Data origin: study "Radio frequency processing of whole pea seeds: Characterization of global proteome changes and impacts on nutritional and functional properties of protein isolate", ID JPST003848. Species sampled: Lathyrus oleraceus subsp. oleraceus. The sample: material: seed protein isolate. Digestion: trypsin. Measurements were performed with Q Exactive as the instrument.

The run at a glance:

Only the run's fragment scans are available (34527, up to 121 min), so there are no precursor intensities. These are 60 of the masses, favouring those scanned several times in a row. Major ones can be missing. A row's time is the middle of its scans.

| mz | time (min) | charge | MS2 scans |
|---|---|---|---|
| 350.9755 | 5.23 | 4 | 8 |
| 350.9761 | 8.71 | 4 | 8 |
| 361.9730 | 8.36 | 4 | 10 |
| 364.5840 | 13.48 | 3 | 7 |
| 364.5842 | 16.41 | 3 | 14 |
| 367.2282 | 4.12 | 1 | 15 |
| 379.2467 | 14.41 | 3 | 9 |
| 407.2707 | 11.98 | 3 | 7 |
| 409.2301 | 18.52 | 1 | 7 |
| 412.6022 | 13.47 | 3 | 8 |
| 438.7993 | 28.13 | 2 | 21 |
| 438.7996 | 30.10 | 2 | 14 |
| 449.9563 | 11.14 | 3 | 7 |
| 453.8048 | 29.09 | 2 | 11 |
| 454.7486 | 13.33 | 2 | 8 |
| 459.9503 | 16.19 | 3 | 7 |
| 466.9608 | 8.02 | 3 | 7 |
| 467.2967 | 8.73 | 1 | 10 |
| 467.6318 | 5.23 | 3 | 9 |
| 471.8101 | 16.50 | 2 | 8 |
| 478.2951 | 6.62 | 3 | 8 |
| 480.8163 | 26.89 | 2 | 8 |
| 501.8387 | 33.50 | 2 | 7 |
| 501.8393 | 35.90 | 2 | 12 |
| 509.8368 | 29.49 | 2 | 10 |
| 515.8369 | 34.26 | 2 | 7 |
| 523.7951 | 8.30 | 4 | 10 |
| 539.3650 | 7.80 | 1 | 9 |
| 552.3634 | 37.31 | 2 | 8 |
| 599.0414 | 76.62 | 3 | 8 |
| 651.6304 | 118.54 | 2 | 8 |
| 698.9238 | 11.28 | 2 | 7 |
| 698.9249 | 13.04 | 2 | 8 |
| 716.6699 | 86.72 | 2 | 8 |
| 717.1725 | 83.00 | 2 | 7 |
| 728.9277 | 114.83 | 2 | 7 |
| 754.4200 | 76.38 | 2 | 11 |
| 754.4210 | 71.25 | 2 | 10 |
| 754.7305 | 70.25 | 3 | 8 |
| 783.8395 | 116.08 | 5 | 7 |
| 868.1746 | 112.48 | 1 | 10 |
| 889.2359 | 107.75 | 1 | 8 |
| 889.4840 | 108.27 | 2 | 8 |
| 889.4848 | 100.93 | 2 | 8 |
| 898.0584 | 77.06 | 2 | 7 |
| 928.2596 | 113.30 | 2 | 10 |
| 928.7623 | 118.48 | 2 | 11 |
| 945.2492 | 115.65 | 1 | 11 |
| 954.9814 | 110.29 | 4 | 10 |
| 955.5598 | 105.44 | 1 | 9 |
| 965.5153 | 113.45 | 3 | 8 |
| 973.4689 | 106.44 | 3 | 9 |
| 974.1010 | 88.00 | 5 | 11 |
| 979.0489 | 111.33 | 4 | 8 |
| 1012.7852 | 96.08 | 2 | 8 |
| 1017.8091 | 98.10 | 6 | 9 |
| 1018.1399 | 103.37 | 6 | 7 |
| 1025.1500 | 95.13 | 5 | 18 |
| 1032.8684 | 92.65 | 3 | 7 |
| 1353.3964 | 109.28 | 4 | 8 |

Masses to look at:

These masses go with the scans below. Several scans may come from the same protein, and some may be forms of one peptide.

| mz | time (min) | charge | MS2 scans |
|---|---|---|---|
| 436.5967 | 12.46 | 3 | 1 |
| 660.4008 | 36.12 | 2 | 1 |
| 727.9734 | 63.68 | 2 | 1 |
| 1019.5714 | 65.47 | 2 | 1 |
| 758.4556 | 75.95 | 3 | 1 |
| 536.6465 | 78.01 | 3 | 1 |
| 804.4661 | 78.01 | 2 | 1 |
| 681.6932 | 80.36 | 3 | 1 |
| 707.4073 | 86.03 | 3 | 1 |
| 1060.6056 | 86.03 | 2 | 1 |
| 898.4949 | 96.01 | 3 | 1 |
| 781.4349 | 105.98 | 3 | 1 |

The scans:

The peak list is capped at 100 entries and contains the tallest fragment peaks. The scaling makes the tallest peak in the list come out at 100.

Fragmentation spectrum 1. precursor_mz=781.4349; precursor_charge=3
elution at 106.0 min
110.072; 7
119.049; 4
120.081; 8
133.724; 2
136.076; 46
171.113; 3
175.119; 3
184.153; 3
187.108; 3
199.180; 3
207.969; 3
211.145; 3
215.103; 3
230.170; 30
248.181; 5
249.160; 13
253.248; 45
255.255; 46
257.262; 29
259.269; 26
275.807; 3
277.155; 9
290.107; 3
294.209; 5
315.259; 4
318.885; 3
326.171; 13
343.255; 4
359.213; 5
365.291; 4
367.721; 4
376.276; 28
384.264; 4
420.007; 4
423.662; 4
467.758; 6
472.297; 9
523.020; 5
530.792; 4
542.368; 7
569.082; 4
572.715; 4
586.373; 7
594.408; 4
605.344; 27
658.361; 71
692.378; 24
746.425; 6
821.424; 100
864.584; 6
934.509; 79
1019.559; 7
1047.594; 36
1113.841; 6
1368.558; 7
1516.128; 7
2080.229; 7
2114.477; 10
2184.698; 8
Marked peaks:
| m/z | ion |
|---|---|
| 376.276 | y1 |
| 605.344 | y4 |
| 692.378 | y5 |
| 1019.559 | y8 |
| 359.213 | b1 |
| 472.297 | b2 |
| 658.361 | b4 |
| 821.424 | b5 |
| 934.509 | b6 |
| 1047.594 | b7 |
| 187.108 | internal-VS |
| 215.103 | internal-DV |
| 249.160 | internal-YI-CO |
| 277.155 | internal-YI |
| 136.076 | immonium Y |
| 230.170 | intact tag |
Matches:
* [+229.1629]-ELADYIIYIIDVSGGDK[+229.1629], very strong

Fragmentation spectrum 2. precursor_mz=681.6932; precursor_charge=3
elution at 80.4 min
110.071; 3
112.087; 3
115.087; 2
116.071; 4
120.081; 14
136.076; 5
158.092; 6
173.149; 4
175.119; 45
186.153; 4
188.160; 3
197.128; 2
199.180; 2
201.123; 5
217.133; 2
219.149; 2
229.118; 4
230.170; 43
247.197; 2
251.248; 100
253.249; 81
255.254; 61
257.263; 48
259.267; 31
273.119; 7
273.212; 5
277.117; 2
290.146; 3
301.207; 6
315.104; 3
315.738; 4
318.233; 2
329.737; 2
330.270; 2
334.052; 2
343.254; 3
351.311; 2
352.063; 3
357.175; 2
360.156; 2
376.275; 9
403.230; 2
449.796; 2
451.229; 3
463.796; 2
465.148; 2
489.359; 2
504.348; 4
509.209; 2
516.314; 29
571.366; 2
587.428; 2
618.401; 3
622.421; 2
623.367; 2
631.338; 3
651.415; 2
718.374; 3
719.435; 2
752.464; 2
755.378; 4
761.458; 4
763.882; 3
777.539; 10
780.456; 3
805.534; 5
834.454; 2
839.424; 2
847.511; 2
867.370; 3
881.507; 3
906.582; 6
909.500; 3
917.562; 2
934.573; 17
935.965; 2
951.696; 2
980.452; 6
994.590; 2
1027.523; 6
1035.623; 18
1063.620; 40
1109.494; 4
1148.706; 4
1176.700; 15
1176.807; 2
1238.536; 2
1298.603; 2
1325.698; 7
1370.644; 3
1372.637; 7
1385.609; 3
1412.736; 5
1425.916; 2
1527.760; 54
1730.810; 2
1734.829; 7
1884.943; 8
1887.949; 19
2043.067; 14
Marked peaks:
| m/z | ion |
|---|---|
| 175.119 | y1 |
| 290.146 | y2 |
| 403.230 | y3 |
| 516.314 | y4 |
| 631.338 | y5 |
| 718.374 | y6 |
| 867.370 | y7 |
| 980.452 | y8 |
| 1109.494 | y9 |
| 1238.536 | y10 |
| 1385.609 | y11 |
| 301.207 | b1 |
| 329.737 | b2++ |
| 805.534 | b3 |
| 934.573 | b4 |
| 1063.620 | b5 |
| 1176.700 | b6 |
| 1325.698 | b7 |
| 1412.736 | b8 |
| 1527.760 | b9 |
| 158.092 | y1-NH3 |
| 273.119 | y2-NH3 |
| 755.378 | b9-H2O++ |
| 273.212 | a1 |
| 777.539 | a3 |
| 906.582 | a4 |
| 1035.623 | a5 |
| 1148.706 | a6 |
| 2043.067 | prec |
| 334.052 | internal-C[+45.9877]SD-H2O |
| 352.063 | internal-C[+45.9877]SD |
| 465.148 | internal-LC[+45.9877]SD |
| 112.087 | immonium R-NH3 |
| 120.081 | immonium F |
| 230.170 | intact tag |
Matches:
* [+229.1629]-AK[+229.1629]FEELC[+45.9877]SDLLDR, strong

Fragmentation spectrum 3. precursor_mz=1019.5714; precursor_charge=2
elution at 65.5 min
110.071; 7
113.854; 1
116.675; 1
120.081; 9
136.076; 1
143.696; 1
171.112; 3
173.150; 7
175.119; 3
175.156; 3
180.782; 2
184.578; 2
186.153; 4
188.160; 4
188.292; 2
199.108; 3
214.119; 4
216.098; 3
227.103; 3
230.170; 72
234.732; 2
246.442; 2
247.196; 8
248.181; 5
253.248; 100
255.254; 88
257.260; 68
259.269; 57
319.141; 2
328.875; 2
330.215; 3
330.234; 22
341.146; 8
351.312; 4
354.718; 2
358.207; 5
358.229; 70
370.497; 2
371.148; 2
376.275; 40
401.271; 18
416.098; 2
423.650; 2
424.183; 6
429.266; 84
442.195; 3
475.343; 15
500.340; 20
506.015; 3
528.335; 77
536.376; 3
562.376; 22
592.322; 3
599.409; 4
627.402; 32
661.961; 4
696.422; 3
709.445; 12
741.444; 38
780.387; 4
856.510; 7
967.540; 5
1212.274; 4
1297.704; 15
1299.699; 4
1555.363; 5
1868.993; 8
Marked peaks:
| m/z | ion |
|---|---|
| 376.275 | y1 |
| 475.343 | y2 |
| 562.376 | y3 |
| 709.445 | y4 |
| 856.510 | y5 |
| 1297.704 | y9 |
| 358.229 | b1 |
| 429.266 | b2 |
| 528.335 | b3 |
| 627.402 | b4 |
| 741.444 | b5 |
| 967.540 | b7 |
| 330.234 | a1 |
| 401.271 | a2 |
| 500.340 | a3 |
| 599.409 | a4 |
| 171.112 | internal-AV |
| 199.108 | internal-PE-CO |
| 214.119 | internal-VN |
| 216.098 | internal-NT |
| 227.103 | internal-PE |
| 341.146 | internal-NPE |
| 442.195 | internal-PENT |
| 120.081 | immonium F |
| 230.170 | intact tag |
Matches:
* [+229.1629]-QAVVNPENTFFSVK[+229.1629], very strong

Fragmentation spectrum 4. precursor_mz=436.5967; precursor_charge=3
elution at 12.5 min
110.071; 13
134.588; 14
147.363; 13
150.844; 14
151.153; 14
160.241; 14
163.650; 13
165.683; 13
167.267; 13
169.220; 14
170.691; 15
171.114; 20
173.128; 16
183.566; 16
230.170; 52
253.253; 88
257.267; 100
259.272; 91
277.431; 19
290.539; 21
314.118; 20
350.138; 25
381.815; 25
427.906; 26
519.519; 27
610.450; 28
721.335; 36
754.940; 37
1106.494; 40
Marked peaks: -
Matches: unidentified

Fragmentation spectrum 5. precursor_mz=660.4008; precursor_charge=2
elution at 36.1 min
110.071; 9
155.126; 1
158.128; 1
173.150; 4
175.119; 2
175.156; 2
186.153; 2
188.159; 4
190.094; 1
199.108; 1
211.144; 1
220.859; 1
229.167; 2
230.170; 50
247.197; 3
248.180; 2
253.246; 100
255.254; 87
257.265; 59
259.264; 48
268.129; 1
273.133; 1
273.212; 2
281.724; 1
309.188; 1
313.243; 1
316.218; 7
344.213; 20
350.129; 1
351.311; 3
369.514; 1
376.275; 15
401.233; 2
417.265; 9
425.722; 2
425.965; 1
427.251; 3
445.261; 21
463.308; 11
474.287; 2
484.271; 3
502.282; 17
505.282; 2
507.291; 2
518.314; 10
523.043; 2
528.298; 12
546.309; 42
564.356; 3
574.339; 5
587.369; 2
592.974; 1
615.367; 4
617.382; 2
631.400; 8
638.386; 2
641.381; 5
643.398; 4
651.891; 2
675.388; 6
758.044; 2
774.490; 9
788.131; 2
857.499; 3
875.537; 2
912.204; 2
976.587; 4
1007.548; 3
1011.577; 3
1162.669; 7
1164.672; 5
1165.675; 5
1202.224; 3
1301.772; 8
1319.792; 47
Marked peaks:
| m/z | ion |
|---|---|
| 376.275 | y1 |
| 463.308 | y2 |
| 564.356 | y3 |
| 774.490 | y5 |
| 875.537 | y6 |
| 976.587 | y7 |
| 344.213 | b1 |
| 445.261 | b2 |
| 546.309 | b3 |
| 857.499 | b6 |
| 643.398 | y4-H2O |
| 427.251 | b2-H2O |
| 528.298 | b3-H2O |
| 641.381 | b4-H2O |
| 316.218 | a1 |
| 417.265 | a2 |
| 518.314 | a3 |
| 651.891 | prec-NH3++ |
| 1319.792 | prec |
| 230.170 | intact tag |
Matches:
* [+229.1629]-NTTLPTSK[+229.1629], very strong

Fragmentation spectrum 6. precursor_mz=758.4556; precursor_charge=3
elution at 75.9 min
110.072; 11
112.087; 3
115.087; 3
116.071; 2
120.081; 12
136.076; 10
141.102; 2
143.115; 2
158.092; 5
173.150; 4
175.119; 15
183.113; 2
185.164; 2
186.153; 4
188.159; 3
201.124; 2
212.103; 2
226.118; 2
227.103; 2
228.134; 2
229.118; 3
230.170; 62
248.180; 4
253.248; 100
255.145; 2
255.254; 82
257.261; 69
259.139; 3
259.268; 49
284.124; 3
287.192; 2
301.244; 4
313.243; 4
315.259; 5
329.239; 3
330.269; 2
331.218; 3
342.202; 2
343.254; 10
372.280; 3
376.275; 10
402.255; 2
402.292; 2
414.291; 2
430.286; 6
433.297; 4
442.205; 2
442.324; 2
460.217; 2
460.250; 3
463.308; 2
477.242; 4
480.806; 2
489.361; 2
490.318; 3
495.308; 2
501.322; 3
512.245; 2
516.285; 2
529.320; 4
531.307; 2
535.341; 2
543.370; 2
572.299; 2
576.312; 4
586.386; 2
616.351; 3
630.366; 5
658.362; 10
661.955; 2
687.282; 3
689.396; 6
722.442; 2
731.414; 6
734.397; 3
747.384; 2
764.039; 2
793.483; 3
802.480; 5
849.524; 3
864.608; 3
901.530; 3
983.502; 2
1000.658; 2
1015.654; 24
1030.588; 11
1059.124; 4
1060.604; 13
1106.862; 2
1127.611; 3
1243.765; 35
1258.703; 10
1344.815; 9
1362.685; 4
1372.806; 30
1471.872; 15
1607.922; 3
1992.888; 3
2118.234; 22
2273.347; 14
Marked peaks:
| m/z | ion |
|---|---|
| 175.119 | y1 |
| 477.242 | y5 |
| 576.312 | y6 |
| 689.396 | y7 |
| 802.480 | y8 |
| 1030.588 | y10 |
| 1258.703 | y12 |
| 343.254 | b1 |
| 430.286 | b2 |
| 543.370 | b3 |
| 1015.654 | b5 |
| 1243.765 | b7 |
| 1372.806 | b8 |
| 1471.872 | b9 |
| 849.524 | b11++ |
| 158.092 | y1-NH3 |
| 259.139 | y2-NH3 |
| 460.217 | y5-NH3 |
| 1127.611 | y11-H2O |
| 315.259 | a1 |
| 402.292 | a2 |
| 1344.815 | a8 |
| 2273.347 | prec |
| 342.202 | internal-EVI |
| 112.087 | immonium R-NH3 |
| 230.170 | intact tag |
Matches:
* [+229.1629]-LSIK[+229.1629]DIDEVILVGGSTR, very strong

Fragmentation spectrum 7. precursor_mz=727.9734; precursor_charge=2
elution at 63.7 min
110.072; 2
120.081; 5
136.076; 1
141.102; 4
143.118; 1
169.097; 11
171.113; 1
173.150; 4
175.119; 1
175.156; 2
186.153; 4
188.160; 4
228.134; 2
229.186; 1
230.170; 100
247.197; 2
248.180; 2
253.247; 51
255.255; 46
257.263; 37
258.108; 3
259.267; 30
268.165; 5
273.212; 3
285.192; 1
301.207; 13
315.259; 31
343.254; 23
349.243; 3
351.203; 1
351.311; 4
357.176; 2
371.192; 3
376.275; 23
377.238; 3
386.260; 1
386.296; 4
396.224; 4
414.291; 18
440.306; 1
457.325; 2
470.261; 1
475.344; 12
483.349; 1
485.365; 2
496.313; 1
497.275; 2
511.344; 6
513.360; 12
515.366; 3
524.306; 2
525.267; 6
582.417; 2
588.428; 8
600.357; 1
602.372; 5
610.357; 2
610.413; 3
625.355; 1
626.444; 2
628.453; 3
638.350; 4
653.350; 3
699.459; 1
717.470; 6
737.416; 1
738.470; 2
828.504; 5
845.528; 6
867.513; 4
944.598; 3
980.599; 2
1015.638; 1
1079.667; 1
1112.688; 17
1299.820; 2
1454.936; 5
Marked peaks:
| m/z | ion |
|---|---|
| 376.275 | y1 |
| 475.344 | y2 |
| 588.428 | y3 |
| 717.470 | y4 |
| 845.528 | y5 |
| 944.598 | y6 |
| 1015.638 | y7 |
| 1112.688 | y8 |
| 343.254 | b1 |
| 440.306 | b2 |
| 511.344 | b3 |
| 610.413 | b4 |
| 738.470 | b5 |
| 867.513 | b6 |
| 980.599 | b7 |
| 1079.667 | b8 |
| 699.459 | y4-H2O |
| 828.504 | y5-NH3 |
| 315.259 | a1 |
| 483.349 | a3 |
| 582.417 | a4 |
| 1454.936 | prec |
| 268.165 | internal-PAV |
| 357.176 | internal-VQE |
| 371.192 | internal-QEL |
| 396.224 | internal-PAVQ |
| 470.261 | internal-VQEL |
| 525.267 | internal-PAVQE |
| 638.350 | internal-PAVQEL |
| 230.170 | intact tag |
Matches:
* [+229.1629]-IPAVQELVK[+229.1629], very strong

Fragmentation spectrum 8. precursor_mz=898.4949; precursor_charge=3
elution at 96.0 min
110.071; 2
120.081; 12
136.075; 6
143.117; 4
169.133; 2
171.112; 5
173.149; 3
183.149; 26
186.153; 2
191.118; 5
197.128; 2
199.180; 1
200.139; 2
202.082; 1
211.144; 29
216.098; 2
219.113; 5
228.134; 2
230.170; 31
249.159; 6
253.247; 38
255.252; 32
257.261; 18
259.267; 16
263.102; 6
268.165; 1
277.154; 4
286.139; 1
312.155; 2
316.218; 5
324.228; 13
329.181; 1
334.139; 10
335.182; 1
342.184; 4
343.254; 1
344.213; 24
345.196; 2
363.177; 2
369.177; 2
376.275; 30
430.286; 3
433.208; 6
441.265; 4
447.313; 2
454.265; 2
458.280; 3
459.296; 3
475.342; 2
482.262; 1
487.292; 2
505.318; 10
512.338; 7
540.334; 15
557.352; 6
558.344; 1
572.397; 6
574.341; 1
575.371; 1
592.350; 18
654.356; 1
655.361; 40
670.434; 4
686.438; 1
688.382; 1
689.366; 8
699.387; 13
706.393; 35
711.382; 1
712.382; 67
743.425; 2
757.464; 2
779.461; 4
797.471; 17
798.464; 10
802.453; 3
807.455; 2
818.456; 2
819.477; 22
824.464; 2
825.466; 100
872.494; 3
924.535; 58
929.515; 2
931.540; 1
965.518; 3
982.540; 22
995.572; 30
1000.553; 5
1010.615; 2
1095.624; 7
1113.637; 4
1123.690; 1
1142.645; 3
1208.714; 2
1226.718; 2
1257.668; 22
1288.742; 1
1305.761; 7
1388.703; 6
Marked peaks:
| m/z | ion |
|---|---|
| 376.275 | y1 |
| 505.318 | y2 |
| 592.350 | y3 |
| 706.393 | y4 |
| 819.477 | y5 |
| 982.540 | y6 |
| 1095.624 | y7 |
| 1208.714 | y8 |
| 1305.761 | y9 |
| 344.213 | b1 |
| 441.265 | b2 |
| 540.334 | b3 |
| 655.361 | b4 |
| 712.382 | b5 |
| 825.466 | b6 |
| 924.535 | b7 |
| 995.572 | b8 |
| 1142.645 | b9 |
| 1257.668 | b10 |
| 1388.703 | b11 |
| 574.341 | y3-H2O |
| 688.382 | y4-H2O |
| 689.366 | y4-NH3 |
| 802.453 | y5-NH3 |
| 965.518 | y6-NH3 |
| 1288.742 | y9-NH3 |
| 807.455 | b6-H2O |
| 316.218 | a1 |
| 512.338 | a3 |
| 797.471 | a6 |
| 143.117 | internal-GI-CO |
| 169.133 | internal-PV-CO |
| 171.112 | internal-GI |
| 183.149 | internal-PL-CO |
| 191.118 | internal-AF-CO |
| 197.128 | internal-PV |
| 200.139 | internal-IN-CO |
| 202.082 | internal-NS |
| 211.144 | internal-PL |
| 219.113 | internal-AF |
| 228.134 | internal-IN |
| 249.159 | internal-LY-CO |
| 263.102 | internal-FD |
| 277.154 | internal-LY |
| 286.139 | internal-DGI |
| 312.155 | internal-PVD |
| 324.228 | internal-PLL |
| 334.139 | internal-AFD |
| 342.184 | internal-MPL |
| 369.177 | internal-PVDG |
| 433.208 | internal-VAFD |
| 482.262 | internal-PVDGI |
| 487.292 | internal-PLLY |
| 120.081 | immonium F |
| 136.075 | immonium Y |
| 230.170 | intact tag |
Matches:
* [+229.1629]-NPVDGIVAFDMPLLYINSEK[+229.1629], very strong

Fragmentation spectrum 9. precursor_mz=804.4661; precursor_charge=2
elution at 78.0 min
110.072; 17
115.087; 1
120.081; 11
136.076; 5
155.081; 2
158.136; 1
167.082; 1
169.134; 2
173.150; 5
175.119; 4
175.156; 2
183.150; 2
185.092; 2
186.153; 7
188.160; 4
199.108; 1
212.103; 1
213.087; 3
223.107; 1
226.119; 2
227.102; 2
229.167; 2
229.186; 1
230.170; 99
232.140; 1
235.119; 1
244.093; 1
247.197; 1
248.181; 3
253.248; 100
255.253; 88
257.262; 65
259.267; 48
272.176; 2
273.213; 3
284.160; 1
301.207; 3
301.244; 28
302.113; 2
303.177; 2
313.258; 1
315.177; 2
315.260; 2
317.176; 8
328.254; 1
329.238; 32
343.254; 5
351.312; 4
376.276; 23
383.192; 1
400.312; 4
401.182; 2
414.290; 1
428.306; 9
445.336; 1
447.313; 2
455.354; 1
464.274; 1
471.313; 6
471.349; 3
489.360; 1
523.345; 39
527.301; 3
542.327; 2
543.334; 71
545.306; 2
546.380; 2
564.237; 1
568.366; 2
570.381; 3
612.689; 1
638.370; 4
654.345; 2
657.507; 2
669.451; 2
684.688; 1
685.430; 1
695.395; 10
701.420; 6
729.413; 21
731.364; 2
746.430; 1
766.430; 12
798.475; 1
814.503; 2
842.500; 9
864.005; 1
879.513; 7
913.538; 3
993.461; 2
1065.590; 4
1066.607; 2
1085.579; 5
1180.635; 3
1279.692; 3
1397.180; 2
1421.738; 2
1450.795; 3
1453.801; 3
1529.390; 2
Marked peaks:
| m/z | ion |
|---|---|
| 376.276 | y1 |
| 523.345 | y2 |
| 638.370 | y3 |
| 695.395 | y4 |
| 766.430 | y5 |
| 879.513 | y6 |
| 1065.590 | y7 |
| 1279.692 | y9 |
| 329.238 | b1 |
| 428.306 | b2 |
| 543.334 | b3 |
| 729.413 | b4 |
| 842.500 | b5 |
| 913.538 | b6 |
| 1085.579 | b8 |
| 301.244 | a1 |
| 400.312 | a2 |
| 701.420 | a4 |
| 814.503 | a5 |
| 244.093 | internal-AGD |
| 401.182 | internal-VDW |
| 120.081 | immonium F |
| 230.170 | intact tag |
Matches:
* [+229.1629]-VVDWLAGDFK[+229.1629], very strong

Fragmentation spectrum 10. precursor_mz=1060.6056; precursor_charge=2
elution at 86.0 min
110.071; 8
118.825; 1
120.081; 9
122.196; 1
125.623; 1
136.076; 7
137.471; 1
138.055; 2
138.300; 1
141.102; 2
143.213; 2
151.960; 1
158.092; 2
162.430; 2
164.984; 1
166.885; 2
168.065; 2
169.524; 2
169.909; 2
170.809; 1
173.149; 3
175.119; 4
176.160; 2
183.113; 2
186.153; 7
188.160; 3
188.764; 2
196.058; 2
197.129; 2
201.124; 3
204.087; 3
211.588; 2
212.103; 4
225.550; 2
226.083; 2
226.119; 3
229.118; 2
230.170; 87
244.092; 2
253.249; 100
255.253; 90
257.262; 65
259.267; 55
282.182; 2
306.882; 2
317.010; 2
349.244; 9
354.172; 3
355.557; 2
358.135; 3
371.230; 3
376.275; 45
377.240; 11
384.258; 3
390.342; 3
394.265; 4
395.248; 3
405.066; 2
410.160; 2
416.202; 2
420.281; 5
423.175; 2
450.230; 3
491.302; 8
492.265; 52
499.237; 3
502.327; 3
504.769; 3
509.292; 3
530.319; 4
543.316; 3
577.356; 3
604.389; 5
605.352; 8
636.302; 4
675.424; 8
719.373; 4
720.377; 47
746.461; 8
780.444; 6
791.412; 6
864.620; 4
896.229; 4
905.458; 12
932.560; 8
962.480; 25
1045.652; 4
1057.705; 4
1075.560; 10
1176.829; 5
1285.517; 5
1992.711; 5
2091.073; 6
Marked peaks:
| m/z | ion |
|---|---|
| 376.275 | y1 |
| 491.302 | y2 |
| 604.389 | y3 |
| 675.424 | y4 |
| 746.461 | y5 |
| 932.560 | y7 |
| 1045.652 | y8 |
| 377.240 | b1 |
| 492.265 | b2 |
| 605.352 | b3 |
| 720.377 | b4 |
| 791.412 | b5 |
| 905.458 | b6 |
| 962.480 | b7 |
| 1075.560 | b8 |
| 349.244 | a1 |
| 577.356 | a3 |
| 358.135 | internal-DANG |
| 371.230 | internal-GILS |
| 120.081 | immonium F |
| 230.170 | intact tag |
Matches:
* [+229.1629]-FDIDANGILSVAAIDK[+229.1629], very strong

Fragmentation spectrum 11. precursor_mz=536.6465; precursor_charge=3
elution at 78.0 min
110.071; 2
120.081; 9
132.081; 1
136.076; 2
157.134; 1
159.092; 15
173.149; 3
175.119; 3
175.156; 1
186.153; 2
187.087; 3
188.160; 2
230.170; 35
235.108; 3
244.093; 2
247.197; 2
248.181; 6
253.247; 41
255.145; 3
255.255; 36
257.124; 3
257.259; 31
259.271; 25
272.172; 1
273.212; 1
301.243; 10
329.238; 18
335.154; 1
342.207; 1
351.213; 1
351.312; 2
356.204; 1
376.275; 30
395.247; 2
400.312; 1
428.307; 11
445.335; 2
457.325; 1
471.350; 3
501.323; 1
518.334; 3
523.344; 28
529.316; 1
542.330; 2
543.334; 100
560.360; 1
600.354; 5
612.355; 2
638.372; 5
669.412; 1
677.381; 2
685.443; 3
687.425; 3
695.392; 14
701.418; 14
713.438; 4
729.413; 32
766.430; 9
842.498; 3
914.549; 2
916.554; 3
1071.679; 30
The same neutral mass as scan 9, at another charge and at about the same time. Shared peaks include scan 9's b3, b4, b5, y1, y2, y3, y4 and y5.
Marked peaks:
| m/z | ion |
|---|---|
| 376.275 | y1 |
| 523.344 | y2 |
| 638.372 | y3 |
| 695.392 | y4 |
| 766.430 | y5 |
| 329.238 | b1 |
| 428.307 | b2 |
| 543.334 | b3 |
| 729.413 | b4 |
| 842.498 | b5 |
| 677.381 | y4-H2O |
| 301.243 | a1 |
| 400.312 | a2 |
| 701.418 | a4 |
| 244.093 | internal-AGD |
| 120.081 | immonium F |
| 159.092 | immonium W |
| 230.170 | intact tag |
Matches:
* [+229.1629]-VVDWLAGDFK[+229.1629], very strong

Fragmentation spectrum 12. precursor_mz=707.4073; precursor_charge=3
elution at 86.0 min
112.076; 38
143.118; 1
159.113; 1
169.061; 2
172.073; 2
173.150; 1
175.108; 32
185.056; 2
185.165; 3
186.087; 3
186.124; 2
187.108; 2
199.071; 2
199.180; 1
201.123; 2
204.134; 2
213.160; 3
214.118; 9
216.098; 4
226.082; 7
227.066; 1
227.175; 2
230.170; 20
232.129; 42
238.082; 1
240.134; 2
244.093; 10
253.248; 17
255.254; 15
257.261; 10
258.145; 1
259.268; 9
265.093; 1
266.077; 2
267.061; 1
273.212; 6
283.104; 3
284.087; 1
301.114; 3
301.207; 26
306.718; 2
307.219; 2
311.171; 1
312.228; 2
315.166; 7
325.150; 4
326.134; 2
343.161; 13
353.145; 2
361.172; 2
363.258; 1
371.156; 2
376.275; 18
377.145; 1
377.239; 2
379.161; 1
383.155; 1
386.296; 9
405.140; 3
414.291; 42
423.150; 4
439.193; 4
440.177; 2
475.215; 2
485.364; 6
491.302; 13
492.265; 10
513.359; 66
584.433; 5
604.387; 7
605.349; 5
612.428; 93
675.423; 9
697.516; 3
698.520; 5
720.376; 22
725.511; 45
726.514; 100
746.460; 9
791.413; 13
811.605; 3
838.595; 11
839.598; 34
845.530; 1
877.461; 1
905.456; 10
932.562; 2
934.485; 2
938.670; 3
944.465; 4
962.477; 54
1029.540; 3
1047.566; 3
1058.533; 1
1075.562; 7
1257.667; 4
Same neutral mass as scan 10, in a different charge state and at about the same time. The peaks in common include scan 10's b7, b8, y1, y2, y3, y4, y5 and y7.
Marked peaks:
| m/z | ion |
|---|---|
| 376.275 | y1 |
| 491.302 | y2 |
| 604.387 | y3 |
| 675.423 | y4 |
| 746.460 | y5 |
| 845.530 | y6 |
| 932.562 | y7 |
| 377.239 | b1 |
| 492.265 | b2 |
| 605.349 | b3 |
| 720.376 | b4 |
| 791.413 | b5 |
| 905.456 | b6 |
| 962.477 | b7 |
| 1075.562 | b8 |
| 944.465 | b7-H2O |
| 1058.533 | b8-NH3 |
| 1257.667 | b10-H2O |
| 877.461 | a6 |
| 934.485 | a7 |
| 1047.566 | a8 |
| 230.170 | intact tag |
Matches:
* [+229.1629]-FDIDANGILSVAAIDK[+229.1629], very strong

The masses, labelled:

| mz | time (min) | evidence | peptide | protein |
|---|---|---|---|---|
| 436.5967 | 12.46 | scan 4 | unlabelled | - |
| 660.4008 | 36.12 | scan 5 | [+229.1629]-NTTLPTSK[+229.1629] | HSP70 |
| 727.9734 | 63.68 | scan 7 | [+229.1629]-IPAVQELVK[+229.1629] | HSP70 |
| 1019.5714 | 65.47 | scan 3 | [+229.1629]-QAVVNPENTFFSVK[+229.1629] | HSP70 |
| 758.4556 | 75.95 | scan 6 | [+229.1629]-LSIK[+229.1629]DIDEVILVGGSTR | HSP70 |
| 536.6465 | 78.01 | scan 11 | [+229.1629]-VVDWLAGDFK[+229.1629] | HSP70 |
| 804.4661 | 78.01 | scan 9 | [+229.1629]-VVDWLAGDFK[+229.1629] | HSP70 |
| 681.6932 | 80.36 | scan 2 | [+229.1629]-AK[+229.1629]FEELC[+45.9877]SDLLDR | HSP70 |
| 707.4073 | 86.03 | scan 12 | [+229.1629]-FDIDANGILSVAAIDK[+229.1629] | HSP70 |
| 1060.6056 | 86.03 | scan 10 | [+229.1629]-FDIDANGILSVAAIDK[+229.1629] | HSP70 |
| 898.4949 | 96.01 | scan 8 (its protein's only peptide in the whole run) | [+229.1629]-NPVDGIVAFDMPLLYINSEK[+229.1629] | Uncharacterized protein (A0A9D4XH58) (rests on one peptide) |
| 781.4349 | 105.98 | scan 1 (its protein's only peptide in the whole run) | [+229.1629]-ELADYIIYIIDVSGGDK[+229.1629] | Urease accessory protein G (A0A9D4ZX84) (rests on one peptide) |

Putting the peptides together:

- Scans 2, 3, 5, 6, 7, 9, 10, 11 and 12: 7 peptides of Stromal 70 kDa heat shock-related protein, chloroplastic (HSP70, Q02028). These scans cover residues 123-136, 297-306, 364-376, 390-415, 476-483 and 537-552 of its 706 residues.